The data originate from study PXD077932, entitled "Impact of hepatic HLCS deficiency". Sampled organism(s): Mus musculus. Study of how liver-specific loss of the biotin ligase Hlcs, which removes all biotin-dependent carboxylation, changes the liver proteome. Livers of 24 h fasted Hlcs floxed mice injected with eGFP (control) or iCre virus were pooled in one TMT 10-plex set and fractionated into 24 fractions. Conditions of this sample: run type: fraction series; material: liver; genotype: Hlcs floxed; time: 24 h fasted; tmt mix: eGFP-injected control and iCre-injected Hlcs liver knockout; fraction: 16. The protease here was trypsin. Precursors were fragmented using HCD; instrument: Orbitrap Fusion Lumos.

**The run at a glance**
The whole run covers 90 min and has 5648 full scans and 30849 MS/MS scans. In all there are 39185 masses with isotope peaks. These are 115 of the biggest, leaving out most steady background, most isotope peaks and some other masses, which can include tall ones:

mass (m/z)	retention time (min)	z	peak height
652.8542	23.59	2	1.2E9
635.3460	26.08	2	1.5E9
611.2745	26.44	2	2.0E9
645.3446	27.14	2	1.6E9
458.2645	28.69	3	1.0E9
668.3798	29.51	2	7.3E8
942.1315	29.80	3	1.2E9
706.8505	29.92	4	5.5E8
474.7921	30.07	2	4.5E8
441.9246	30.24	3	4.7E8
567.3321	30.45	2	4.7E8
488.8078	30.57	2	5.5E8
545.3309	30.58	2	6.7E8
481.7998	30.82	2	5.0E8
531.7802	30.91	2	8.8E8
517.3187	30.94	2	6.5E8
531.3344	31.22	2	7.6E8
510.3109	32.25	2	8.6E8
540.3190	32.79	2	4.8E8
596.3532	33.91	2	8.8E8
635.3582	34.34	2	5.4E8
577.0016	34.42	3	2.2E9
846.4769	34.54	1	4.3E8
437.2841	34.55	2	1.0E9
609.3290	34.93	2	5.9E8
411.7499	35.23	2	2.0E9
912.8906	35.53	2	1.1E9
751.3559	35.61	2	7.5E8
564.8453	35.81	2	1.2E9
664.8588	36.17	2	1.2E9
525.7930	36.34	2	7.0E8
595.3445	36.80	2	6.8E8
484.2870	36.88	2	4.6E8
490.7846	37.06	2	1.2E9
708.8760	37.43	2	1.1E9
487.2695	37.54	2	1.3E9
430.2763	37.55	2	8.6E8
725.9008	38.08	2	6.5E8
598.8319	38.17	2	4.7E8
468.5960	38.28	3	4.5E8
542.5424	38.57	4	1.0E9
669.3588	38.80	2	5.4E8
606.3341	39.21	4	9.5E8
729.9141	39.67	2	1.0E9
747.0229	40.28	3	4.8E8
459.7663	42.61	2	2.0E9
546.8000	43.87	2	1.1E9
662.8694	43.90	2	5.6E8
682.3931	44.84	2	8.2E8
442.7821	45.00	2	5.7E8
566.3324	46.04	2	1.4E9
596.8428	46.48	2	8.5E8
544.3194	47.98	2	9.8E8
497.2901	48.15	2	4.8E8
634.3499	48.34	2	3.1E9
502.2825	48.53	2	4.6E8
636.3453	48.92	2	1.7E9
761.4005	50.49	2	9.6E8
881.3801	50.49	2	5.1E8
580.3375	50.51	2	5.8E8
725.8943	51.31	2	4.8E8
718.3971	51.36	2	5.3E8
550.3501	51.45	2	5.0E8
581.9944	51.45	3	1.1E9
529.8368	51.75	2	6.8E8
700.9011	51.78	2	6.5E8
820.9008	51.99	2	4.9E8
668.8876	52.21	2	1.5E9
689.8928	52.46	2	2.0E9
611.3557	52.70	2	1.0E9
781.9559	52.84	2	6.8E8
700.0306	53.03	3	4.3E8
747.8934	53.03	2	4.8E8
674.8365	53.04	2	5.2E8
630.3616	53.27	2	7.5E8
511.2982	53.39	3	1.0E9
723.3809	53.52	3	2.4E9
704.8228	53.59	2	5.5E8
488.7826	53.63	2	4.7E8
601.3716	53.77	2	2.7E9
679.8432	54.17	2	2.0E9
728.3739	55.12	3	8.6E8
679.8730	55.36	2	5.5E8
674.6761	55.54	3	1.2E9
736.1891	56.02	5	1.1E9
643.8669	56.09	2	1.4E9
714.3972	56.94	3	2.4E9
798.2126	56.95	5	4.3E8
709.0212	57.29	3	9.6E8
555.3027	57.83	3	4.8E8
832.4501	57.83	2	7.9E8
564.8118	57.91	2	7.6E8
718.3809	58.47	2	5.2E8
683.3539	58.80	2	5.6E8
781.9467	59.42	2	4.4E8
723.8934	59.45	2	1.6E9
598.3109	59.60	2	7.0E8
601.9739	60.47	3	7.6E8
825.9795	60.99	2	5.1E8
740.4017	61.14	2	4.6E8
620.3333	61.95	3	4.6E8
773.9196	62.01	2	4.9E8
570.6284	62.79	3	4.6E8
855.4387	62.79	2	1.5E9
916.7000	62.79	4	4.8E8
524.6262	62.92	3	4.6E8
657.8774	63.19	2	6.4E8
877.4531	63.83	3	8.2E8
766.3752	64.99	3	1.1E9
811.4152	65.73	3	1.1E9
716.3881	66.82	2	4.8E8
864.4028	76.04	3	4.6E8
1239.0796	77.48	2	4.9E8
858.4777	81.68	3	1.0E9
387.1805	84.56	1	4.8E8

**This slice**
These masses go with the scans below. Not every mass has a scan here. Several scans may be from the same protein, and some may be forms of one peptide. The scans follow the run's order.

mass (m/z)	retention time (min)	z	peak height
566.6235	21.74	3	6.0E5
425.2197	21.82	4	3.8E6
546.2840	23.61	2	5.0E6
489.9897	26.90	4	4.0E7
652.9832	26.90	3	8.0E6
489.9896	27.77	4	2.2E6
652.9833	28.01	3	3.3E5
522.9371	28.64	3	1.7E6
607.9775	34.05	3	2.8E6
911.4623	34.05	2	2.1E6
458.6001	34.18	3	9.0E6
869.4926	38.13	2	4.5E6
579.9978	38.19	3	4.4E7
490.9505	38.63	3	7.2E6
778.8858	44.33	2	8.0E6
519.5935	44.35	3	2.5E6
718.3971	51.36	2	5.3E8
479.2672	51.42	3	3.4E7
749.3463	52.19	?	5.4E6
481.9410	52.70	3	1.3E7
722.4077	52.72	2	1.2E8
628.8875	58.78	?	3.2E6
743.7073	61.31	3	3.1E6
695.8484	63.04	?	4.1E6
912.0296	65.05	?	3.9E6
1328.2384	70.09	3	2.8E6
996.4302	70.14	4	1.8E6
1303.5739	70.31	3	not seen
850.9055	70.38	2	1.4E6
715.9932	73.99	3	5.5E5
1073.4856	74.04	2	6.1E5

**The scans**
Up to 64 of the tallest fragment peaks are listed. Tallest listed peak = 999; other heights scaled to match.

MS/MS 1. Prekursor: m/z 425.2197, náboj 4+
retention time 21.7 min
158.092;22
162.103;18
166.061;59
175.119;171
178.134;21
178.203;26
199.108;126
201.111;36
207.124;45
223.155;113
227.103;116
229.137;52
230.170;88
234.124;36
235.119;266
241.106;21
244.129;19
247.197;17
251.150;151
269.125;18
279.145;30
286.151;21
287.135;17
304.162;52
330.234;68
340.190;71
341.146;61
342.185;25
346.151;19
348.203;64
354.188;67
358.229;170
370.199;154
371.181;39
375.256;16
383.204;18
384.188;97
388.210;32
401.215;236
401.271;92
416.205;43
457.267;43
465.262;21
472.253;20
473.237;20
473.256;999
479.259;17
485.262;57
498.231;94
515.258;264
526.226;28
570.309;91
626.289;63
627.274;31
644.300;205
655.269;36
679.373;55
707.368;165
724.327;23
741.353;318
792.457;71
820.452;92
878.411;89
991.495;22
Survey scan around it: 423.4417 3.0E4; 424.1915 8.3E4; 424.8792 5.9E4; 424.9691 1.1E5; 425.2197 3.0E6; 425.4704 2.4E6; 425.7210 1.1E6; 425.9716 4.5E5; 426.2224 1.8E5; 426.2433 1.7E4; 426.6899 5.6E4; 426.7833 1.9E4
Top hit: [TMT6plex]-QDPHLHPENPER (99%)
Source protein: Large ribosomal subunit protein bL28m (Mrpl28, Q9D1B9)
Peak labels:
- 158.09: y1-NH3
- 175.12: y1
- 199.11: internal PE-CO
- 201.11: y3^2
- 207.12: internal PH-CO
- 223.16: internal HL-CO
- 227.10: internal PE
- 230.17: cleaved tag
- 235.12: internal PH
- 251.15: internal HL
- 286.15: y2-H2O
- 287.14: y2-NH3
- 304.16: y2
- 330.23: a1
- 341.15: internal PEN
- 348.20: internal PHL
- 354.19: b4^2
- 358.23: b1
- 371.18: y6^2
- 383.20: y3-H2O
- 384.19: y3-NH3
- 388.21: internal HLH
- 401.22: y3
- 473.26: b2
- 479.26: b6^2
- 485.26: internal PHLH
- 498.23: y4-NH3
- 515.26: y4
- 570.31: b3
- 626.29: y5-H2O
- 627.27: y5-NH3
- 644.30: y5
- 679.37: a4
- 707.37: b4
- 724.33: y6-NH3
- 741.35: y6
- 792.46: a5
- 820.45: b5
- 878.41: y7
- 991.50: y8

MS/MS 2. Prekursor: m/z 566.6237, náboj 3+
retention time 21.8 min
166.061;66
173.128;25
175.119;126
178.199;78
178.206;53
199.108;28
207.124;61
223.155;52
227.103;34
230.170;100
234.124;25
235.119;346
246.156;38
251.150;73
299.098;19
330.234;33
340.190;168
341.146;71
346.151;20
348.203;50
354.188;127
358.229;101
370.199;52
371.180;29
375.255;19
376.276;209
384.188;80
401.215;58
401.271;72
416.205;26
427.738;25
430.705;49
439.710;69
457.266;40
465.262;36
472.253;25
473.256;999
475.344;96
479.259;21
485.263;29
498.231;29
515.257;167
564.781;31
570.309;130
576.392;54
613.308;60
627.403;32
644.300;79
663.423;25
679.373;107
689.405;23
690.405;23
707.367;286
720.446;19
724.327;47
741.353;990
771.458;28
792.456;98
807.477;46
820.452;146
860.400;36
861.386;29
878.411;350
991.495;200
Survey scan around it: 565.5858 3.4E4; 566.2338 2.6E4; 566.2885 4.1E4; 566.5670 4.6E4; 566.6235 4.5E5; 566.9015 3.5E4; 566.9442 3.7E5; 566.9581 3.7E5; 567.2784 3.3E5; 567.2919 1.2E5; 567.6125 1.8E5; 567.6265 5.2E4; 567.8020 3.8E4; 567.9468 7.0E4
Same neutral mass as scan 1, at another charge and at about the same time. Recurring here: that scan's y1, y3, y4, y5, y6, y6^2, y7 and y8.
Top hit: [TMT6plex]-QDPHLHPENPER (99%)
Source protein: Large ribosomal subunit protein bL28m (Mrpl28, Q9D1B9)
Peak labels:
- 175.12: y1
- 199.11: internal PE-CO
- 207.12: internal PH-CO
- 223.16: internal HL-CO
- 227.10: internal PE
- 230.17: cleaved tag
- 235.12: internal PH
- 251.15: internal HL
- 330.23: a1
- 341.15: internal PEN
- 348.20: internal PHL
- 354.19: b4^2
- 358.23: b1
- 371.18: y6^2
- 384.19: y3-NH3
- 401.22: y3
- 430.71: y7-H2O^2
- 439.71: y7^2
- 473.26: b2
- 479.26: b6^2
- 485.26: internal PHLH
- 498.23: y4-NH3
- 515.26: y4
- 564.78: y9^2
- 570.31: b3
- 613.31: y10^2
- 644.30: y5
- 679.37: a4
- 707.37: b4
- 724.33: y6-NH3
- 741.35: y6
- 792.46: a5
- 820.45: b5
- 860.40: y7-H2O
- 861.39: y7-NH3
- 878.41: y7
- 991.50: y8

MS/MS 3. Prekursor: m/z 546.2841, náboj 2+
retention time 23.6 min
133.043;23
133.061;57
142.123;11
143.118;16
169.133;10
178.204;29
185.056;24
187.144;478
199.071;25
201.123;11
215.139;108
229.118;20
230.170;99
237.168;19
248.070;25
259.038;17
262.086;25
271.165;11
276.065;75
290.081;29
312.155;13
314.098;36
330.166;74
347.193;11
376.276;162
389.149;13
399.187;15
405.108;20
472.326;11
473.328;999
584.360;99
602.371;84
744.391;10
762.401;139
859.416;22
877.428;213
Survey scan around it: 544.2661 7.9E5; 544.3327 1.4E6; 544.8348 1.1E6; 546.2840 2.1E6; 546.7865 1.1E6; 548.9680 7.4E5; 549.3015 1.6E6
Top hit: TLDC[Carbamidomethyl]EPK[TMT6plex] (99%)
Source protein: Glutamine synthetase (Glul, P15105)
Peak labels:
- 133.04: imm(C(cam))
- 187.14: a2
- 201.12: internal LD-CO
- 215.14: b2
- 229.12: internal LD
- 230.17: cleaved tag
- 248.07: internal DC[Carbamidomethyl]-CO
- 262.09: internal C[Carbamidomethyl]E-CO
- 276.07: internal DC[Carbamidomethyl]
- 290.08: internal C[Carbamidomethyl]E
- 312.16: b3-H2O
- 330.17: b3
- 376.28: y1
- 389.15: internal LDC[Carbamidomethyl]
- 405.11: internal DC[Carbamidomethyl]E
- 473.33: y2
- 584.36: y3-H2O
- 602.37: y3
- 744.39: y4-H2O
- 762.40: y4
- 859.42: y5-H2O
- 877.43: y5

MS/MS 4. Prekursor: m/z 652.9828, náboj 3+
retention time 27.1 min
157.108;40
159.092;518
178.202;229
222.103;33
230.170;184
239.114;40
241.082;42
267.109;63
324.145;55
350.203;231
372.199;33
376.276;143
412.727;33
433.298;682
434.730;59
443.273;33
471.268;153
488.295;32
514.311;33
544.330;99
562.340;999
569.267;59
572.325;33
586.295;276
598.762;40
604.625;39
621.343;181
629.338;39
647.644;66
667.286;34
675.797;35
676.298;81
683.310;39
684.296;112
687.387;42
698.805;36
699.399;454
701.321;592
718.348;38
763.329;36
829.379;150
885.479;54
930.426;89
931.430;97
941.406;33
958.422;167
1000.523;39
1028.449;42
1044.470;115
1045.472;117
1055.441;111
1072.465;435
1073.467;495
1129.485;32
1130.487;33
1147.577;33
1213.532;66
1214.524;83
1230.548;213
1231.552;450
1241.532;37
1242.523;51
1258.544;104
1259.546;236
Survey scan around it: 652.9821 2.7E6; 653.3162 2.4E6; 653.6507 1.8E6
Top hit: RSAGVDDQENWHEGK[TMT6plex] (99%)
Source protein: Cytosol aminopeptidase (Lap3, Q9CPY7)
Peak labels:
- 159.09: imm(W)
- 230.17: cleaved tag
- 239.11: internal HE-CO
- 267.11: internal HE
- 324.15: internal WH
- 350.20: y4^2
- 372.20: b4
- 376.28: y1
- 433.30: y2
- 434.73: y5-NH3^2
- 443.27: a5
- 471.27: b5
- 544.33: y3-H2O
- 562.34: y3
- 569.27: b6-NH3
- 586.30: b6
- 683.31: b7-H2O
- 684.30: b7-NH3
- 699.40: y4
- 701.32: b7
- 829.38: b8
- 885.48: y5
- 930.43: a9
- 931.43: a9 M+1
- 958.42: b9
- 1044.47: a10
- 1045.47: a10 M+1
- 1055.44: b10-NH3
- 1072.47: b10
- 1073.47: b10 M+1
- 1230.55: a11
- 1258.54: b11

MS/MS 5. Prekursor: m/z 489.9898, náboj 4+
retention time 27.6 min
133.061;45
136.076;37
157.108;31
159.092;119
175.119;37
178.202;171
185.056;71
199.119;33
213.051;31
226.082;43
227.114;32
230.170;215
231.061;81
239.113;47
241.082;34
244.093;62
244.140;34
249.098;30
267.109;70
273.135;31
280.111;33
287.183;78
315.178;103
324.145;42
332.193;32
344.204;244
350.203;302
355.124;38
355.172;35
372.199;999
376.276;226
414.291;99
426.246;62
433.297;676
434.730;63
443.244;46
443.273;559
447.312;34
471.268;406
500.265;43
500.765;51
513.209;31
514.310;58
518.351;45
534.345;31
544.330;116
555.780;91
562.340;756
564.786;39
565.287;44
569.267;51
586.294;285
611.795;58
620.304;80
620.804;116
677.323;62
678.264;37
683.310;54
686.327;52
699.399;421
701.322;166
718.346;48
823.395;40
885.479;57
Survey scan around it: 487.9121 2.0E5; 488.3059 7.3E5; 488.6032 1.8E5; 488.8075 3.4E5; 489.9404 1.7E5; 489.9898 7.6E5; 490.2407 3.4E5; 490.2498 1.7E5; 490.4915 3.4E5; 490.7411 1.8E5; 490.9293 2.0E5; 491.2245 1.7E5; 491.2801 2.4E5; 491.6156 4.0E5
Same neutral mass as scan 4, in a different charge state. Recurring here: that scan's b6, b7, y1, y2, y3, y4, y4^2 and y5.
Top hit: RSAGVDDQENWHEGK[TMT6plex] (99%)
Source protein: Cytosol aminopeptidase (Lap3, Q9CPY7)
Peak labels:
- 159.09: imm(W)
- 227.11: b2-NH3
- 230.17: cleaved tag
- 231.06: internal DD
- 239.11: internal HE-CO
- 244.09: internal DQ
- 244.14: b2
- 249.10: internal HE-H2O
- 267.11: internal HE
- 287.18: a3
- 315.18: b3
- 324.15: internal WH
- 344.20: a4
- 350.20: y4^2
- 355.17: b4-NH3
- 372.20: b4
- 376.28: y1
- 433.30: y2
- 434.73: y5-NH3^2
- 443.24: y5^2
- 443.27: a5
- 471.27: b5
- 500.27: y6^2
- 500.77: y6^2 M+1
- 544.33: y3-H2O
- 555.78: y7-H2O^2
- 562.34: y3
- 564.79: y7^2
- 565.29: y7^2 M+1
- 569.27: b6-NH3
- 586.29: b6
- 620.30: y8-NH3^2
- 620.80: y8-NH3^2 M+1
- 677.32: y9-H2O^2
- 683.31: b7-H2O
- 686.33: y9^2
- 699.40: y4
- 701.32: b7
- 885.48: y5

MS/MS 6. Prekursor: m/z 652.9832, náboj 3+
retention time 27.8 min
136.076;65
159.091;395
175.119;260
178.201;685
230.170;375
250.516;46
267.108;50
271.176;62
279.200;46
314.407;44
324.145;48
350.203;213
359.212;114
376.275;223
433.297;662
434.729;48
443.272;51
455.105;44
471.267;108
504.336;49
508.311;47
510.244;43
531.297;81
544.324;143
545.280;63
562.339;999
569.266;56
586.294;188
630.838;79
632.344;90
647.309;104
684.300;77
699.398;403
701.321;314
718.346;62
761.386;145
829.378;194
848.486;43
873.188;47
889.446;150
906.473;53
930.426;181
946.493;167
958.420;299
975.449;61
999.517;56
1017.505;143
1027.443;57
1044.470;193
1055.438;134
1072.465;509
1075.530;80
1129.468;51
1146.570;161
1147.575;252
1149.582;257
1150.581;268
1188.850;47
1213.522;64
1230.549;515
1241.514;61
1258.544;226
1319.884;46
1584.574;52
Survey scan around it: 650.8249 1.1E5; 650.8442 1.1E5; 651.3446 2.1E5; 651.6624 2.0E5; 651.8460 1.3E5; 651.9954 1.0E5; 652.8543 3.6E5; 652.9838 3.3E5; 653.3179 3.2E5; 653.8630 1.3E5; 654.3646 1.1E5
Same precursor as scan 4. The peaks in common include that scan's b9, b10, b11, y1, y2, y3, y4 and y4^2.
Top hit: RSAGVDDQENWHEGK[TMT6plex] (99%)
Source protein: Cytosol aminopeptidase (Lap3, Q9CPY7)
Peak labels:
- 159.09: imm(W)
- 230.17: cleaved tag
- 267.11: internal HE
- 324.15: internal WH
- 350.20: y4^2
- 376.28: y1
- 433.30: y2
- 434.73: y5-NH3^2
- 443.27: a5
- 471.27: b5
- 544.32: y3-H2O
- 562.34: y3
- 569.27: b6-NH3
- 586.29: b6
- 647.31: prec-NH3^3
- 684.30: b7-NH3
- 699.40: y4
- 701.32: b7
- 829.38: b8
- 930.43: a9
- 958.42: b9
- 999.52: y6
- 1044.47: a10
- 1055.44: b10-NH3
- 1072.47: b10
- 1230.55: a11
- 1241.51: b11-NH3
- 1258.54: b11

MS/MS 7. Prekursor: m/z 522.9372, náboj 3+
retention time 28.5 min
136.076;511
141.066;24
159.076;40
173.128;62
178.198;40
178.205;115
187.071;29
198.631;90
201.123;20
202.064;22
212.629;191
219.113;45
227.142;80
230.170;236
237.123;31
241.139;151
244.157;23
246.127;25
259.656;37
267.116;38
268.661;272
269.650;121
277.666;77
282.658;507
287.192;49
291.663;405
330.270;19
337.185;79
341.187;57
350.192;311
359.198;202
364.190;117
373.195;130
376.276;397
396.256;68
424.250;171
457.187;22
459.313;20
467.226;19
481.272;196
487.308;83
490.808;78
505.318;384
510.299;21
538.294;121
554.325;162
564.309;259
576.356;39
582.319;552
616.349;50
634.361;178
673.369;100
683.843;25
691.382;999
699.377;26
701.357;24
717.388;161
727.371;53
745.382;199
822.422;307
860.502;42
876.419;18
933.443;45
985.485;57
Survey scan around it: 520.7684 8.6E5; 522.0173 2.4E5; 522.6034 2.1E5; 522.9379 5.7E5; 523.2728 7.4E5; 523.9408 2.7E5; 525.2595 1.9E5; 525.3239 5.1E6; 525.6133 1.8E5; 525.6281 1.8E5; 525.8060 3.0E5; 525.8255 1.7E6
Top hit: [TMT6plex]-GHGTYMGEEK[TMT6plex] (99%)
Source protein: Exosome complex component RRP4 (Exosc2, Q8VBV3)
Peak labels:
- 136.08: imm(Y)
- 141.07: internal GT-H2O
- 159.08: internal GT
- 187.07: internal GE
- 212.63: b2^2
- 230.17: cleaved tag
- 241.14: b3^2
- 244.16: y2-H2O^2
- 282.66: b4-H2O^2
- 287.19: b1
- 291.66: b4^2
- 364.19: b5-H2O^2
- 373.20: b5^2
- 376.28: y1
- 396.26: a2
- 424.25: b2
- 467.23: b7^2
- 481.27: b3
- 487.31: y2-H2O
- 505.32: y2
- 554.33: a4
- 564.31: b4-H2O
- 582.32: b4
- 616.35: y3-H2O
- 634.36: y3
- 673.37: y4-H2O
- 691.38: y4
- 717.39: a5
- 727.37: b5-H2O
- 745.38: b5
- 822.42: y5
- 876.42: b6
- 933.44: b7
- 985.49: y6

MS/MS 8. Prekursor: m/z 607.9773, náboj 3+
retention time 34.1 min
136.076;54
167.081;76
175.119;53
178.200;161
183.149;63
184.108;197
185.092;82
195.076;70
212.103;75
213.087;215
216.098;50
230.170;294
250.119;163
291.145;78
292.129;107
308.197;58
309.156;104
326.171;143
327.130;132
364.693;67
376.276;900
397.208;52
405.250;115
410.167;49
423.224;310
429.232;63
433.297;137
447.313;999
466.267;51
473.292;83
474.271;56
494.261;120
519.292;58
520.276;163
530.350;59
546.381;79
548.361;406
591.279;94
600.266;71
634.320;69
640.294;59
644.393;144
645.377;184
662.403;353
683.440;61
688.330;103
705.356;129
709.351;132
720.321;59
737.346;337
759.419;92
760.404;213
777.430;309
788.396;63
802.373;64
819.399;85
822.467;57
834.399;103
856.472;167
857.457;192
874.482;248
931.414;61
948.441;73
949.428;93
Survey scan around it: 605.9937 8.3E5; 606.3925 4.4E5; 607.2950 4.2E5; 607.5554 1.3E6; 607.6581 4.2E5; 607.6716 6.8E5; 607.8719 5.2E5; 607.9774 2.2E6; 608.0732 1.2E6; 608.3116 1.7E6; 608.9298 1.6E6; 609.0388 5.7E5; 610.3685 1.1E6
Top hit: NPPPLDANEPDNTAK[TMT6plex] (99%)
Source protein: Lipoyl synthase, mitochondrial (Lias, Q99M04)
Peak labels:
- 184.11: a2
- 185.09: internal PD-CO
- 195.08: b2-NH3
- 212.10: b2
- 213.09: internal PD
- 216.10: internal NT
- 230.17: cleaved tag
- 291.15: b3-H2O
- 292.13: b3-NH3
- 308.20: internal PPL
- 309.16: b3
- 326.17: internal PLD
- 327.13: internal PDN
- 376.28: y1
- 397.21: internal PLDA
- 405.25: internal PPPL
- 423.22: internal PPLD
- 429.23: y6-NH3^2
- 447.31: y2
- 494.26: internal PPLDA
- 519.29: b5
- 520.28: internal PPPLD
- 530.35: y3-H2O
- 548.36: y3
- 634.32: b6
- 640.29: internal PLDANE
- 644.39: y4-H2O
- 645.38: y4-NH3
- 662.40: y4
- 688.33: b7-NH3
- 705.36: b7
- 759.42: y5-H2O
- 760.40: y5-NH3
- 777.43: y5
- 802.37: b8-NH3
- 819.40: b8
- 856.47: y6-H2O
- 857.46: y6-NH3
- 874.48: y6
- 931.41: b9-NH3
- 948.44: b9

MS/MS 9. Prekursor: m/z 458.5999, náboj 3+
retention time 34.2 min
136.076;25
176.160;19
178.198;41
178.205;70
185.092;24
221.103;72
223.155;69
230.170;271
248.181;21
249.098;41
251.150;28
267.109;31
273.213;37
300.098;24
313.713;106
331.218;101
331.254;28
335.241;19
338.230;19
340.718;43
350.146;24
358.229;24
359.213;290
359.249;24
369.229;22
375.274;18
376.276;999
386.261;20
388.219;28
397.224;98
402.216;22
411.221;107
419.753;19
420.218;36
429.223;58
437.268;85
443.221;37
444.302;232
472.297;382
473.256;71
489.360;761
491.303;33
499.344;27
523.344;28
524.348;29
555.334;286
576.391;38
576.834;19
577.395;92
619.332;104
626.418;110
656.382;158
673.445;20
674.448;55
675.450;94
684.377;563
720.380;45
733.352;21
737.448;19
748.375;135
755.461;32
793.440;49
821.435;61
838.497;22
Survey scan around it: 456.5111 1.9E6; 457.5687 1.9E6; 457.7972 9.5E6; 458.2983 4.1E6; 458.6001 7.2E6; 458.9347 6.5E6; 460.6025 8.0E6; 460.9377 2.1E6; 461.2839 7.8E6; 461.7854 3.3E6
Top hit: [TMT6plex]-EIM[Oxidation]EHIK[TMT6plex] (90%); [TMT6plex]-ELM[Oxidation]EHLK[TMT6plex] (10%)
I/L variants: identical fragment masses.
Source protein: Small ribosomal subunit protein mS25 (Mrps25, Q9D125) (or a close relative)
Peak labels (top candidate):
- 223.16: internal HI-CO
- 230.17: cleaved tag
- 249.10: internal EH-H2O
- 251.15: internal HI
- 267.11: internal EH
- 313.71: y3^2
- 331.22: a1
- 359.21: b1
- 359.25: y1-NH3
- 369.23: y4-H2O^2
- 376.28: y1
- 437.27: prec-CH4SO^3
- 443.22: b5^2
- 444.30: a2
- 472.30: b2
- 489.36: y2
- 555.33: b3-CH4SO
- 619.33: b3
- 626.42: y3
- 684.38: b4-CH4SO
- 720.38: a4
- 737.45: y4-H2O
- 748.38: b4
- 755.46: y4
- 821.44: b5-CH4SO
- 838.50: y5-CH4SO

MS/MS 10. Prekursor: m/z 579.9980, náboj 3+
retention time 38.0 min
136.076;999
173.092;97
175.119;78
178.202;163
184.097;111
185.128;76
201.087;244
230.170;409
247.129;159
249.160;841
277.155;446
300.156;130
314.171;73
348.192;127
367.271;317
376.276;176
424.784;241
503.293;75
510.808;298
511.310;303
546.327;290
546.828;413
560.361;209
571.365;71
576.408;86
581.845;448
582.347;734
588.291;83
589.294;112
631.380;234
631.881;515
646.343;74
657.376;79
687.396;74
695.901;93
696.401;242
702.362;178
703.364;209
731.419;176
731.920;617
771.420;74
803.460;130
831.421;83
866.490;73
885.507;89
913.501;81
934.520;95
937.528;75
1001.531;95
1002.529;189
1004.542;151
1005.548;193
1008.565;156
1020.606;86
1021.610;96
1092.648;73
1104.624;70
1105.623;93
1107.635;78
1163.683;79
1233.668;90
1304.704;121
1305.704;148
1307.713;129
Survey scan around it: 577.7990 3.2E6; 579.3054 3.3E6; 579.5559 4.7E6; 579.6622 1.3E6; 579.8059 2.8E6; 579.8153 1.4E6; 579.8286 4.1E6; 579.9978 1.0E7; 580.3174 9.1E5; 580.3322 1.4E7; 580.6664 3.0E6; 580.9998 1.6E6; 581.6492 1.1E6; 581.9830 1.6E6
Top hit: YLAEVAAGDDK[TMT6plex]K[TMT6plex] (99%)
Source protein: 14-3-3 protein zeta/delta (Ywhaz, P63101)
Peak labels:
- 136.08: imm(Y)
- 230.17: cleaved tag
- 249.16: a2
- 277.16: b2
- 300.16: internal AEV
- 314.17: internal LAE
- 348.19: b3
- 367.27: y2^2
- 376.28: y1
- 424.78: y3^2
- 510.81: y5^2
- 511.31: y5^2 M+1
- 546.33: y6^2
- 581.85: y7^2
- 631.38: y8^2
- 695.90: y9^2
- 731.42: y10^2
- 1020.61: y5
- 1021.61: y5 M+1

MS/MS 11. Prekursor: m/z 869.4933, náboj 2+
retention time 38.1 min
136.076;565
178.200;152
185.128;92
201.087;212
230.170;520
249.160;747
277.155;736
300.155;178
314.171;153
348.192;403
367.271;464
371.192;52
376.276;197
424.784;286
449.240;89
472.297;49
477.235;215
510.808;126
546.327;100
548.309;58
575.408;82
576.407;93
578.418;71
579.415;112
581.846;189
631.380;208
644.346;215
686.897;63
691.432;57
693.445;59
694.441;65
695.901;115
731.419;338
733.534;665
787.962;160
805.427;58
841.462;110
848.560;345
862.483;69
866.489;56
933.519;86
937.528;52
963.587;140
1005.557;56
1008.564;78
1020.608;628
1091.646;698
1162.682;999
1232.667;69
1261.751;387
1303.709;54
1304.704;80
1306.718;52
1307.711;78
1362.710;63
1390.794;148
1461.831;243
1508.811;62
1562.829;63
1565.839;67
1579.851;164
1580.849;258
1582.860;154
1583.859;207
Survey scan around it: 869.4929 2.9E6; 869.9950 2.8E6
The same neutral mass as scan 10, at another charge and at about the same time. The peaks in common include scan 10's b3, y1, y5, y6^2, y7^2, y8^2, y9^2 and y10^2.
Top hit: YLAEVAAGDDK[TMT6plex]K[TMT6plex] (99%)
Source protein: 14-3-3 protein zeta/delta (Ywhaz, P63101)
Peak labels:
- 136.08: imm(Y)
- 185.13: internal LA
- 201.09: internal AE
- 230.17: cleaved tag
- 249.16: a2
- 277.16: b2
- 300.16: internal AEV
- 314.17: internal LAE
- 348.19: b3
- 371.19: internal AEVA
- 376.28: y1
- 449.24: a4
- 477.24: b4
- 546.33: y6^2
- 581.85: y7^2
- 631.38: y8^2
- 686.90: y9-H2O^2
- 695.90: y9^2
- 731.42: y10^2
- 733.53: y2
- 787.96: y11^2
- 848.56: y3
- 963.59: y4
- 1020.61: y5
- 1091.65: y6
- 1162.68: y7
- 1261.75: y8
- 1362.71: b11
- 1390.79: y9
- 1461.83: y10

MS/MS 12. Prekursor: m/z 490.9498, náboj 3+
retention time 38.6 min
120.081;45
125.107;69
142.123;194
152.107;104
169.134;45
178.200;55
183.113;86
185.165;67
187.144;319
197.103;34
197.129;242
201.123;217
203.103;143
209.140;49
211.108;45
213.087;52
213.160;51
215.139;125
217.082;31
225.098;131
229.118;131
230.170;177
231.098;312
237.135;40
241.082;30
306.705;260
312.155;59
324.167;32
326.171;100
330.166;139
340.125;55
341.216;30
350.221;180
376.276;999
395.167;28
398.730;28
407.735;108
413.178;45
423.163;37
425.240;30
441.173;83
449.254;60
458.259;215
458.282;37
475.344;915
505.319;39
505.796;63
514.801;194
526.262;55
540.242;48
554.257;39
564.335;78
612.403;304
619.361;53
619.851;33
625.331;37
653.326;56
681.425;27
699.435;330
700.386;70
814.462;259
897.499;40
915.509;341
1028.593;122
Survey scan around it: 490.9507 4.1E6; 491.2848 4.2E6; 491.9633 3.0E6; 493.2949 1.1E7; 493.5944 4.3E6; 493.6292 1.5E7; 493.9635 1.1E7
Top hit: LTEVLTDSHVK[TMT6plex] (99%)
Source protein: Stalled ribosome sensor GCN1 (Gcn1, E9PVA8)
Peak labels:
- 185.17: internal VL-CO
- 187.14: a2
- 197.10: internal SH-CO
- 197.13: b2-H2O
- 201.12: internal EV-CO
- 203.10: internal TE-CO
- 209.14: internal HV-CO
- 211.11: internal EV-H2O
- 213.09: internal TE-H2O
- 213.16: internal VL
- 215.14: b2
- 217.08: internal TD
- 225.10: internal SH
- 229.12: internal EV
- 230.17: cleaved tag
- 231.10: internal TE
- 237.14: internal HV
- 306.71: y3^2
- 312.16: internal TEV-H2O
- 324.17: internal SHV
- 326.17: b3-H2O
- 330.17: internal TEV
- 340.13: internal DSH
- 341.22: y4-H2O^2
- 350.22: y4^2
- 376.28: y1
- 398.73: y5-H2O^2
- 407.74: y5^2
- 425.24: b4-H2O
- 441.17: internal TDSH
- 449.25: y6-H2O^2
- 458.26: y6^2
- 475.34: y2
- 505.80: y7-H2O^2
- 514.80: y7^2
- 564.34: y8^2
- 612.40: y3
- 619.85: y9-H2O^2
- 681.43: y4-H2O
- 699.44: y4
- 814.46: y5
- 897.50: y6-H2O
- 915.51: y6
- 1028.59: y7

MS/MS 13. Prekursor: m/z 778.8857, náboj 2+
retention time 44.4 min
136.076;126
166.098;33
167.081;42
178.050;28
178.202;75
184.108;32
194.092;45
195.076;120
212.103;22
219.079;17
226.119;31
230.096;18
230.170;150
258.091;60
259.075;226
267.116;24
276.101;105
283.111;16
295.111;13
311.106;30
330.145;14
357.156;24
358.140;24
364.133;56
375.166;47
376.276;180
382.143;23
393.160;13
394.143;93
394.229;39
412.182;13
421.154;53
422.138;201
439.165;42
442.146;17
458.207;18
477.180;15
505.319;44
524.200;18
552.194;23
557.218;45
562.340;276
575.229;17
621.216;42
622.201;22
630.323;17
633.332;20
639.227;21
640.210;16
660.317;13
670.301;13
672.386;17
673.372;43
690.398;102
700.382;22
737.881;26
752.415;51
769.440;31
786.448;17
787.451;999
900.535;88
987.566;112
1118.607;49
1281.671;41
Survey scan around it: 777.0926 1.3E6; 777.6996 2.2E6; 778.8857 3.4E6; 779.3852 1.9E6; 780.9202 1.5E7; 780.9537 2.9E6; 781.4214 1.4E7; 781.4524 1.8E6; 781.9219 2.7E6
Top hit: QM[Oxidation]YMSLPQGEK[TMT6plex] (99%)
Source protein: Glutamine synthetase (Glul, P15105)
Peak labels:
- 136.08: imm(Y)
- 212.10: b2-CH4SO
- 219.08: internal MS
- 226.12: internal PQ
- 230.17: cleaved tag
- 258.09: b2-H2O
- 259.08: b2-NH3
- 267.12: internal YM-CO
- 276.10: b2
- 283.11: internal M[Oxidation]Y-CO
- 295.11: internal YM
- 311.11: internal M[Oxidation]Y
- 364.13: internal YMS-H2O
- 375.17: b3-CH4SO
- 376.28: y1
- 382.14: internal YMS
- 394.23: y5^2
- 412.18: internal PQGE
- 421.15: b3-H2O
- 422.14: b3-NH3
- 439.17: b3
- 442.15: internal M[Oxidation]YM
- 505.32: y2
- 552.19: b4-H2O
- 562.34: y3
- 639.23: b5-H2O
- 640.21: b5-NH3
- 672.39: y4-H2O
- 673.37: y4-NH3
- 690.40: y4
- 769.44: y5-H2O
- 787.45: y5
- 900.54: y6
- 987.57: y7
- 1118.61: y8
- 1281.67: y9

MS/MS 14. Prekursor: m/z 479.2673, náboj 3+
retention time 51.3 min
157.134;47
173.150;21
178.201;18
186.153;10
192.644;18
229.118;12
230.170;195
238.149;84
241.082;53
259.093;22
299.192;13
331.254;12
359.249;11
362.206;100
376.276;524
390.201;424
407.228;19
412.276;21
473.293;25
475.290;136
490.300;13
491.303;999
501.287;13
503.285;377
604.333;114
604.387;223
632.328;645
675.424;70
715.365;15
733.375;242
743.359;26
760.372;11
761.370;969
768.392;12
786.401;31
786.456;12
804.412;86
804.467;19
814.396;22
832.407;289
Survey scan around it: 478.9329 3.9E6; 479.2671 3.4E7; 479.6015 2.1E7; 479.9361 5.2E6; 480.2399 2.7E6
Top hit: [TMT6plex]-C[Carbamidomethyl]IEEAIDK[TMT6plex] (99%)
Source protein: Glutamine synthetase (Glul, P15105)
Peak labels:
- 229.12: internal ID
- 230.17: cleaved tag
- 241.08: internal EE-H2O
- 259.09: internal EE
- 359.25: y1-NH3
- 362.21: a1
- 376.28: y1
- 390.20: b1
- 473.29: y2-H2O
- 475.29: a2
- 491.30: y2
- 503.29: b2
- 604.33: a3
- 604.39: y3
- 632.33: b3
- 675.42: y4
- 733.38: a4
- 743.36: b4-H2O
- 761.37: b4
- 786.46: y5-H2O
- 804.41: a5
- 804.47: y5
- 814.40: b5-H2O
- 832.41: b5

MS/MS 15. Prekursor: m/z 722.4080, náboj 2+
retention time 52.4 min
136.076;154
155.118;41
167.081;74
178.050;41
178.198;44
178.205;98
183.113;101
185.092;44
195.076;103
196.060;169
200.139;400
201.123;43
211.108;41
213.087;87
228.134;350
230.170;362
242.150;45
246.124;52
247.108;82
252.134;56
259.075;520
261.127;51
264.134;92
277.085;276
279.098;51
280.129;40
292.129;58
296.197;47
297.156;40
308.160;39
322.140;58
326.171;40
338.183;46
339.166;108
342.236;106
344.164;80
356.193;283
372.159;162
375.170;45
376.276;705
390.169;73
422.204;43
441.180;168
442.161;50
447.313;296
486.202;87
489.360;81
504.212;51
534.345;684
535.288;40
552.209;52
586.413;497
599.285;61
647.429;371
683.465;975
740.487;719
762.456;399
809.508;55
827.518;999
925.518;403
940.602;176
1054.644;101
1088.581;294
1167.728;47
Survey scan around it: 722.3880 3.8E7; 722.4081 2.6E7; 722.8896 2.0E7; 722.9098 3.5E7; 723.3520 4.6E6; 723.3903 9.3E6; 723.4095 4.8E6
Top hit: EM[Oxidation]LNISGPPLK[TMT6plex] (99%)
Source protein: Cytosol aminopeptidase (Lap3, Q9CPY7)
Peak labels:
- 183.11: internal IS-H2O
- 200.14: internal LN-CO
- 201.12: internal IS
- 213.09: b2-CH4SO
- 228.13: internal LN
- 230.17: cleaved tag
- 252.13: internal GPP
- 259.08: b2-H2O
- 261.13: internal M[Oxidation]L
- 277.09: b2
- 326.17: b3-CH4SO
- 339.17: internal SGPP
- 372.16: b3-H2O
- 375.17: internal M[Oxidation]LN
- 376.28: y1
- 390.17: b3
- 486.20: b4-H2O
- 489.36: y2
- 504.21: b4
- 586.41: y3
- 599.29: b5-H2O
- 683.47: y4
- 740.49: y5
- 809.51: y6-H2O
- 827.52: y6
- 940.60: y7
- 1054.64: y8
- 1167.73: y9

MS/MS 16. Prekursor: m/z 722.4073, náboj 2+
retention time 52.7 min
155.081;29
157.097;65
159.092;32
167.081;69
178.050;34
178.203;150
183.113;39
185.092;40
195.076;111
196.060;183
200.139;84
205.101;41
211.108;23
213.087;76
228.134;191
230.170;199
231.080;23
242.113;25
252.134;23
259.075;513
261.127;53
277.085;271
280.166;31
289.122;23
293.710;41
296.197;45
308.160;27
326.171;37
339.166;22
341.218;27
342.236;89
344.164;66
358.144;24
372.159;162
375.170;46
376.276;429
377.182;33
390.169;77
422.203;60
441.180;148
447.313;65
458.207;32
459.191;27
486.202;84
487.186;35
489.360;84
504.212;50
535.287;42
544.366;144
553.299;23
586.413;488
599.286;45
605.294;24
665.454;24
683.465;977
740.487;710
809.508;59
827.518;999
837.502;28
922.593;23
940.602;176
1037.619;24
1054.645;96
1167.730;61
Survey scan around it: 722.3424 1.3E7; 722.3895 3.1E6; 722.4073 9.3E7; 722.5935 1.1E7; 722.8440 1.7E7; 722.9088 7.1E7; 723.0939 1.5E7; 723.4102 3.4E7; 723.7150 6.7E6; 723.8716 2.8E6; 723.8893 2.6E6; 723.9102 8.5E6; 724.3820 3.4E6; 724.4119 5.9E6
The same precursor as scan 15 and at about the same time. The peaks in common include that scan's y2, y3, y4, y5, y6, y7, y8 and y9.
Top hit: EM[Oxidation]LNISGPPLK[TMT6plex] (99%)
Source protein: Cytosol aminopeptidase (Lap3, Q9CPY7)
Peak labels:
- 155.08: internal GP
- 200.14: internal LN-CO
- 213.09: b2-CH4SO
- 228.13: internal LN
- 230.17: cleaved tag
- 242.11: internal SGP
- 252.13: internal GPP
- 259.08: b2-H2O
- 261.13: internal M[Oxidation]L
- 277.09: b2
- 326.17: b3-CH4SO
- 339.17: internal SGPP
- 341.22: internal LNI
- 372.16: b3-H2O
- 375.17: internal M[Oxidation]LN
- 376.28: y1
- 390.17: b3
- 486.20: b4-H2O
- 487.19: b4-NH3
- 489.36: y2
- 504.21: b4
- 553.30: b5-CH4SO
- 586.41: y3
- 599.29: b5-H2O
- 665.45: y4-H2O
- 683.47: y4
- 740.49: y5
- 809.51: y6-H2O
- 827.52: y6
- 922.59: y7-H2O
- 940.60: y7
- 1037.62: y8-NH3
- 1054.65: y8
- 1167.73: y9

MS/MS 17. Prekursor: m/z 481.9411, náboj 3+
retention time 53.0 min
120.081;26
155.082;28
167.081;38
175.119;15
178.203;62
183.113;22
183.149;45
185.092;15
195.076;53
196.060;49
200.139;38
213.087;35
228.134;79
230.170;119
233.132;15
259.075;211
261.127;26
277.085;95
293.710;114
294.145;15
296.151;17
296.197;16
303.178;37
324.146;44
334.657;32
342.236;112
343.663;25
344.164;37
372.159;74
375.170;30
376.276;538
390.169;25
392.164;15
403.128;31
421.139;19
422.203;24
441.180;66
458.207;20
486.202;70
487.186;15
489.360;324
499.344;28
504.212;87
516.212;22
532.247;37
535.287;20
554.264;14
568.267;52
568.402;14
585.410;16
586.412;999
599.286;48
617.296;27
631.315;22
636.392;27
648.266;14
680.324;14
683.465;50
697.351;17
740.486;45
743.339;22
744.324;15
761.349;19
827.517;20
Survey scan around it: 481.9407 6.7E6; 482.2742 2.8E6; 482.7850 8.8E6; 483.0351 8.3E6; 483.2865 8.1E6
Same neutral mass as scan 15, at another charge. Recurring here: that scan's b3, b4, y1, y2, y3, y4, y5 and y6.
Top hit: EM[Oxidation]LNISGPPLK[TMT6plex] (99%)
Source protein: Cytosol aminopeptidase (Lap3, Q9CPY7)
Peak labels:
- 155.08: internal GP
- 200.14: internal LN-CO
- 213.09: b2-CH4SO
- 228.13: internal LN
- 230.17: cleaved tag
- 233.13: internal M[Oxidation]L-CO
- 259.08: b2-H2O
- 261.13: internal M[Oxidation]L
- 277.09: b2
- 293.71: y3^2
- 342.24: y4^2
- 372.16: b3-H2O
- 375.17: internal M[Oxidation]LN
- 376.28: y1
- 390.17: b3
- 486.20: b4-H2O
- 487.19: b4-NH3
- 489.36: y2
- 504.21: b4
- 568.40: y3-H2O
- 586.41: y3
- 599.29: b5-H2O
- 617.30: b5
- 683.47: y4
- 697.35: b7-CH4SO
- 740.49: y5
- 743.34: b7-H2O
- 744.32: b7-NH3
- 761.35: b7
- 827.52: y6

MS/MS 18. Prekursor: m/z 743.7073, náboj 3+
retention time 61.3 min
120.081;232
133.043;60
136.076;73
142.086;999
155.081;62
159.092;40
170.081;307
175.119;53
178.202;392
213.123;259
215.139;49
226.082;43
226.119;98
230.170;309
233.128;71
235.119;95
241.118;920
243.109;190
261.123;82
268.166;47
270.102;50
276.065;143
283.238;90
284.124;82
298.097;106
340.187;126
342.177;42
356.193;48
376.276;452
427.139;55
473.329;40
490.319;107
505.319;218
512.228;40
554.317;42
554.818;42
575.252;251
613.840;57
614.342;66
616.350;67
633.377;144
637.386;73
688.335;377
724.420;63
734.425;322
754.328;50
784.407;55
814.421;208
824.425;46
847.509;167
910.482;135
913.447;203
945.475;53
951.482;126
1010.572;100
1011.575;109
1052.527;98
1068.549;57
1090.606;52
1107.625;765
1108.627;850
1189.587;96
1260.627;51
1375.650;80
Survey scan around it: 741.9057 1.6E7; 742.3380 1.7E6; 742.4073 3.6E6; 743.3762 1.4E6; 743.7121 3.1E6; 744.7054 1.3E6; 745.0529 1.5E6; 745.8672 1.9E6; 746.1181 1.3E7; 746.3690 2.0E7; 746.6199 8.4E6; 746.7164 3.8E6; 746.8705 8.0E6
Top hit: [TMT6plex]-DDDLPQFTSAGESFNK[TMT6plex] (99%)
Source protein: Cytosol aminopeptidase (Lap3, Q9CPY7)
Peak labels:
- 120.08: imm(F)
- 230.17: cleaved tag
- 376.28: y1
- 490.32: y2
- 575.25: b3
- 637.39: y3
- 688.34: b4
- 724.42: y4
- 910.48: y6
- 913.45: b6
- 1068.55: y8

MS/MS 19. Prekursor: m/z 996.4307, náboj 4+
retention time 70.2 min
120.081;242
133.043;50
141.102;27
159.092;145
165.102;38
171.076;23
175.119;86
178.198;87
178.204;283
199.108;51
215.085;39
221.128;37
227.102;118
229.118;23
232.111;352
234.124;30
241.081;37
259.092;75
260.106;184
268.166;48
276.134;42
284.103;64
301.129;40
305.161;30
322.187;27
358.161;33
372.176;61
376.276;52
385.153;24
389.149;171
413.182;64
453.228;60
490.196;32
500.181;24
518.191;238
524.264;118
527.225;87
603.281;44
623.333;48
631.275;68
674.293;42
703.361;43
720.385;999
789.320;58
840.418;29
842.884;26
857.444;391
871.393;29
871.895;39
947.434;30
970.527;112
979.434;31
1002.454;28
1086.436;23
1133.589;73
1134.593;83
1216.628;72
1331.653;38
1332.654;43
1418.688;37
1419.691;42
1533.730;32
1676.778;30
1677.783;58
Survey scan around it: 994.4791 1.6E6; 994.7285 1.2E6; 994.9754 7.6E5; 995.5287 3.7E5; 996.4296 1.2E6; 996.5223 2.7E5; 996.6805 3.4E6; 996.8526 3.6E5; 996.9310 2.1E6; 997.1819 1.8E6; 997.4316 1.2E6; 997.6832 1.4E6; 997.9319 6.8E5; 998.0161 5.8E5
Top hit: C[Carbamidomethyl]VEELPEWNFDGSSTFQSEGSNSDM[Oxidation]YLHPVAMFR (85%)
Source protein: Glutamine synthetase (Glul, P15105)
Peak labels:
- 120.08: imm(F)
- 133.04: a1
- 159.09: imm(W)
- 175.12: y1
- 199.11: internal PE-CO
- 227.10: internal PE
- 229.12: internal VE
- 232.11: a2
- 241.08: internal EE-H2O
- 259.09: internal EE
- 260.11: b2
- 268.17: internal PVA
- 276.13: internal FQ
- 301.13: internal WN
- 305.16: y2-NH3
- 322.19: y2
- 358.16: internal VEE
- 372.18: internal EEL
- 389.15: b3
- 413.18: internal PEW
- 453.23: y3
- 490.20: a4
- 500.18: b4-H2O
- 518.19: b4
- 524.26: y4
- 527.23: internal PEWN
- 603.28: a5
- 623.33: y5
- 631.28: b5
- 674.29: internal PEWNF
- 703.36: y6-NH3
- 720.39: y6
- 789.32: internal PEWNFD
- 840.42: y7-NH3
- 857.44: y7
- 970.53: y8
- 1133.59: y9
- 1134.59: y9 M+1
- 1216.63: y10-CH4SO
- 1331.65: y11-CH4SO
- 1332.65: y11-CH4SO M+1
- 1418.69: y12-CH4SO
- 1419.69: y12-CH4SO M+1
- 1676.78: y15-CH4SO
- 1677.78: y15-CH4SO M+1

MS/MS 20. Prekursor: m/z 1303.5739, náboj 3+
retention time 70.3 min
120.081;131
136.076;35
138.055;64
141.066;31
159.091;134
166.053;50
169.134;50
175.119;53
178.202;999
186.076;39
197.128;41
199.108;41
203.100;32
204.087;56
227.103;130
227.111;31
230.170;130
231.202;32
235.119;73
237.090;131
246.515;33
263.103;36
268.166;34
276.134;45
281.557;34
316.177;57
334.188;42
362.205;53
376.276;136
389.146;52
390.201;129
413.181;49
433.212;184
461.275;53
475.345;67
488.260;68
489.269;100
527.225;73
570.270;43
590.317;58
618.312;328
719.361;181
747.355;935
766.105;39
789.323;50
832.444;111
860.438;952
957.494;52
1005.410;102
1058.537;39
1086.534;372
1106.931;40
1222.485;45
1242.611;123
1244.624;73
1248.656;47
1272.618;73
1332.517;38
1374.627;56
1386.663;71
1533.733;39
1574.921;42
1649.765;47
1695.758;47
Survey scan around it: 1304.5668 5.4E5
Top hit: [TMT6plex]-C[Carbamidomethyl]VEELPEWNFDGSSTFQSEGSNSDMYLHPVAM[Oxidation] (90%)
Source protein: Glutamine synthetase (Glul, P15105)
Peak labels:
- 120.08: imm(F)
- 136.08: imm(Y)
- 159.09: imm(W)
- 166.05: y1
- 169.13: internal PV-CO
- 197.13: internal PV
- 199.11: internal PE-CO
- 227.10: internal PE
- 230.17: cleaved tag
- 235.12: internal HP
- 237.09: y2
- 263.10: internal FD
- 268.17: internal PVA
- 276.13: internal FQ
- 334.19: internal HPV
- 362.21: a1
- 390.20: b1
- 413.18: internal PEW
- 433.21: y4
- 461.28: a2
- 489.27: b2
- 527.23: internal PEWN
- 570.27: y5
- 590.32: a3
- 618.31: b3
- 719.36: a4
- 747.36: b4
- 789.32: internal PEWNFD
- 832.44: a5
- 860.44: b5
- 957.49: b6
- 1058.54: a7
- 1086.53: b7
- 1244.62: a8
- 1272.62: b8
- 1386.66: b9
- 1533.73: b10

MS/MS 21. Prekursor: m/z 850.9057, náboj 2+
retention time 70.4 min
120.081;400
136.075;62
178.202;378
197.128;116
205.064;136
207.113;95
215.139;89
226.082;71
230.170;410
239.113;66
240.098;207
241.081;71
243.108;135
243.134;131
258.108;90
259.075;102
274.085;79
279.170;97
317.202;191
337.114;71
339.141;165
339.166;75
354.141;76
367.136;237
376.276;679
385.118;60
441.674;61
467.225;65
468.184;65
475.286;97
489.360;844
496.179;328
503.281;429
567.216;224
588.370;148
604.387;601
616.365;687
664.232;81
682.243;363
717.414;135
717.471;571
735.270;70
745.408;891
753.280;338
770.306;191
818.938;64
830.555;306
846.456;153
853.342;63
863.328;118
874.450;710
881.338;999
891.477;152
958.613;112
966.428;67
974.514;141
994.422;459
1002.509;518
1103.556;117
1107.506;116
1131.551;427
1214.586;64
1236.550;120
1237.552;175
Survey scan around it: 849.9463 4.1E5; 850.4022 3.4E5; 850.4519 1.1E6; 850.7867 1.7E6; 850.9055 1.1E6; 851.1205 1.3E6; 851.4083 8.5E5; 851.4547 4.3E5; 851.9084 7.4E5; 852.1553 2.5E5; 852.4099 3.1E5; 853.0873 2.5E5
Top hit: [TMT6plex]-SWIEEQEM[Oxidation]GSFL (99%)
Source protein: Cytosol aminopeptidase (Lap3, Q9CPY7)
Peak labels:
- 120.08: imm(F)
- 230.17: cleaved tag
- 279.17: y2
- 317.20: b1
- 475.29: a2
- 503.28: b2
- 588.37: a3
- 616.37: b3
- 717.41: a4
- 745.41: b4
- 846.46: a5
- 874.45: b5
- 974.51: a6
- 1002.51: b6
- 1103.56: a7
- 1131.55: b7
- 1214.59: b8-CH4SO

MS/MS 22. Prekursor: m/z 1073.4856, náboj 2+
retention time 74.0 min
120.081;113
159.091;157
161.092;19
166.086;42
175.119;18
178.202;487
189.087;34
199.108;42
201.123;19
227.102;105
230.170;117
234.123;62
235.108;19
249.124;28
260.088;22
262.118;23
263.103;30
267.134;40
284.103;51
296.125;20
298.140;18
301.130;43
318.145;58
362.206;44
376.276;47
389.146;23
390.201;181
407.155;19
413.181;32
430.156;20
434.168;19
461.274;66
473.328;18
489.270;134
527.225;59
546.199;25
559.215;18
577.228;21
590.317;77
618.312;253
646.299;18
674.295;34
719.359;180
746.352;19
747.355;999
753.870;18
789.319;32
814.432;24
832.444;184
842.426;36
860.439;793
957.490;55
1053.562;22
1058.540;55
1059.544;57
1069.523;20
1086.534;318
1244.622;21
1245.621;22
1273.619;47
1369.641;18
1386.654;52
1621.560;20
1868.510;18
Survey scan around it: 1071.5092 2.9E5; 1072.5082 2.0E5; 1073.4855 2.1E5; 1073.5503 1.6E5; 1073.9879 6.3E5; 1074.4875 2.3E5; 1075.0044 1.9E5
Relative to scan 20, this peptide measures about 1762.74 Da lighter. The peaks in common include scan 20's b1, b2, b3, b4, b5, b6, b7 and b9.
Top hit: [TMT6plex]-C[Carbamidomethyl]VEELPEWNFDGSSTF (99%)
Source protein: Glutamine synthetase (Glul, P15105)
Peak labels:
- 120.08: imm(F)
- 159.09: imm(W)
- 161.09: internal ST-CO
- 166.09: y1
- 189.09: internal ST
- 199.11: internal PE-CO
- 227.10: internal PE
- 230.17: cleaved tag
- 234.12: internal NF-CO
- 235.11: internal FD-CO
- 249.12: y2-H2O
- 260.09: internal DGS
- 262.12: internal NF
- 263.10: internal FD
- 267.13: y2
- 301.13: internal WN
- 362.21: a1
- 390.20: b1
- 407.16: internal FDGS
- 413.18: internal PEW
- 434.17: internal NFDG
- 461.27: a2
- 489.27: b2
- 527.23: internal PEWN
- 590.32: a3
- 618.31: b3
- 674.30: internal PEWNF
- 719.36: a4
- 747.36: b4
- 789.32: internal PEWNFD
- 832.44: a5
- 842.43: b5-H2O
- 860.44: b5
- 957.49: b6
- 1058.54: a7
- 1059.54: a7 M+1
- 1086.53: b7
- 1369.64: b9-NH3
- 1386.65: b9

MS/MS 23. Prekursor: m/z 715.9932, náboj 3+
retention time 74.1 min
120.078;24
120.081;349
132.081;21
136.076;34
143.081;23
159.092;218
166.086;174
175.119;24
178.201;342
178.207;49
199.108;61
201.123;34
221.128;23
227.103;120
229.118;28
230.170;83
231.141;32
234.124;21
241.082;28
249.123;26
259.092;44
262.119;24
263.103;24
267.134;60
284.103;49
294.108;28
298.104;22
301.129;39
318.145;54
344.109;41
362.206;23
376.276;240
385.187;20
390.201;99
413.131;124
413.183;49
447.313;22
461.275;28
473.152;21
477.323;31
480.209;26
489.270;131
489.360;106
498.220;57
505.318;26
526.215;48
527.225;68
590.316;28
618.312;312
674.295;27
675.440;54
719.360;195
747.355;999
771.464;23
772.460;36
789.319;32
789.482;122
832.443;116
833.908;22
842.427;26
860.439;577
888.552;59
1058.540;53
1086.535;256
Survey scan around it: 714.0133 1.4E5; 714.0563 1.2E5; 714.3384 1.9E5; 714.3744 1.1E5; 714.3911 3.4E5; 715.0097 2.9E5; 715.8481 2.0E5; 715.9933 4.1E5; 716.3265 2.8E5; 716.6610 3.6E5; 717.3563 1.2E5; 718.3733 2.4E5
The same neutral mass as scan 22, in a different charge state and at about the same time. The peaks in common include that scan's b1, b2, b3, b4, b5, b7, y1 and y2.
Top hit: [TMT6plex]-C[Carbamidomethyl]VEELPEWNFDGSSTF (99%)
Source protein: Glutamine synthetase (Glul, P15105)
Peak labels:
- 120.08: imm(F)
- 159.09: imm(W)
- 166.09: y1
- 199.11: internal PE-CO
- 201.12: internal VE-CO
- 227.10: internal PE
- 229.12: internal VE
- 230.17: cleaved tag
- 234.12: internal NF-CO
- 241.08: internal EE-H2O
- 249.12: y2-H2O
- 259.09: internal EE
- 262.12: internal NF
- 263.10: internal FD
- 267.13: y2
- 301.13: internal WN
- 362.21: a1
- 390.20: b1
- 413.18: internal PEW
- 461.28: a2
- 480.21: y5-H2O
- 489.27: b2
- 498.22: y5
- 527.23: internal PEWN
- 590.32: a3
- 618.31: b3
- 674.30: internal PEWNF
- 719.36: a4
- 747.36: b4
- 789.32: internal PEWNFD
- 832.44: a5
- 842.43: b5-H2O
- 860.44: b5
- 1058.54: a7
- 1086.54: b7

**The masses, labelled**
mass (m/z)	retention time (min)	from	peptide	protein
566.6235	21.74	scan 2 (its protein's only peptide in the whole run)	[TMT6plex]-QDPHLHPENPER	Mrpl28 (rests on one peptide)
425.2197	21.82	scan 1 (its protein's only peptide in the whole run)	[TMT6plex]-QDPHLHPENPER	Mrpl28 (rests on one peptide)
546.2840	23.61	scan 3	TLDC[Carbamidomethyl]EPK[TMT6plex]	Glul
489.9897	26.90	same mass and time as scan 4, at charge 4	RSAGVDDQENWHEGK[TMT6plex]	Lap3
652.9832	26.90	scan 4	RSAGVDDQENWHEGK[TMT6plex]	Lap3
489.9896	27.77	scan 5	RSAGVDDQENWHEGK[TMT6plex]	Lap3
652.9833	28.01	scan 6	RSAGVDDQENWHEGK[TMT6plex]	Lap3
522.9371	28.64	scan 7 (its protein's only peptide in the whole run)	[TMT6plex]-GHGTYMGEEK[TMT6plex]	Exosc2 (rests on one peptide)
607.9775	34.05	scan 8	NPPPLDANEPDNTAK[TMT6plex]	Lias
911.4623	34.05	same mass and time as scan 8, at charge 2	NPPPLDANEPDNTAK[TMT6plex]	Lias
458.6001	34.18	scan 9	[TMT6plex]-EIM[Oxidation]EHIK[TMT6plex]	Mrps25 (or a close relative)
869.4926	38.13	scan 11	YLAEVAAGDDK[TMT6plex]K[TMT6plex]	Ywhaz
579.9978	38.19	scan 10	YLAEVAAGDDK[TMT6plex]K[TMT6plex]	Ywhaz
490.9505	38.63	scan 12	LTEVLTDSHVK[TMT6plex]	Gcn1
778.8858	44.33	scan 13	QM[Oxidation]YMSLPQGEK[TMT6plex]	Glul
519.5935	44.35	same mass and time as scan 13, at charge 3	QM[Oxidation]YMSLPQGEK[TMT6plex]	Glul
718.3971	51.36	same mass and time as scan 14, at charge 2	[TMT6plex]-C[Carbamidomethyl]IEEAIDK[TMT6plex]	Glul
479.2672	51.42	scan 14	[TMT6plex]-C[Carbamidomethyl]IEEAIDK[TMT6plex]	Glul
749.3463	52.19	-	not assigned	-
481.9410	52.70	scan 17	EM[Oxidation]LNISGPPLK[TMT6plex]	Lap3
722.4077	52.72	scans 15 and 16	EM[Oxidation]LNISGPPLK[TMT6plex]	Lap3
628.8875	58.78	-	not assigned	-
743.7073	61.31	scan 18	[TMT6plex]-DDDLPQFTSAGESFNK[TMT6plex]	Lap3
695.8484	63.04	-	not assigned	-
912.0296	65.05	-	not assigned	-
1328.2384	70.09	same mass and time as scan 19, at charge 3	C[Carbamidomethyl]VEELPEWNFDGSSTFQSEGSNSDM[Oxidation]YLHPVAMFR	Glul
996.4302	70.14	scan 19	C[Carbamidomethyl]VEELPEWNFDGSSTFQSEGSNSDM[Oxidation]YLHPVAMFR	Glul
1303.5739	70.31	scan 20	[TMT6plex]-C[Carbamidomethyl]VEELPEWNFDGSSTFQSEGSNSDMYLHPVAM[Oxidation]	Glul
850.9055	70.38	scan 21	[TMT6plex]-SWIEEQEM[Oxidation]GSFL	Lap3
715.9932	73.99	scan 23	[TMT6plex]-C[Carbamidomethyl]VEELPEWNFDGSSTF	Glul
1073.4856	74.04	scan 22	[TMT6plex]-C[Carbamidomethyl]VEELPEWNFDGSSTF	Glul

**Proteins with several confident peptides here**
- Scans 3, 13, 14, 19, 20, 22 and 23: 6 peptides of Glutamine synthetase (Glul, P15105). These scans cover residues 15-25, 46-86 and 269-276 of its 373 residues.
- Scans 4, 5, 6, 15, 16, 17, 18 and 21: 4 peptides of Cytosol aminopeptidase (Lap3, Q9CPY7). These scans cover residues 46-61, 69-79, 104-118 and 238-249 of its 519 residues.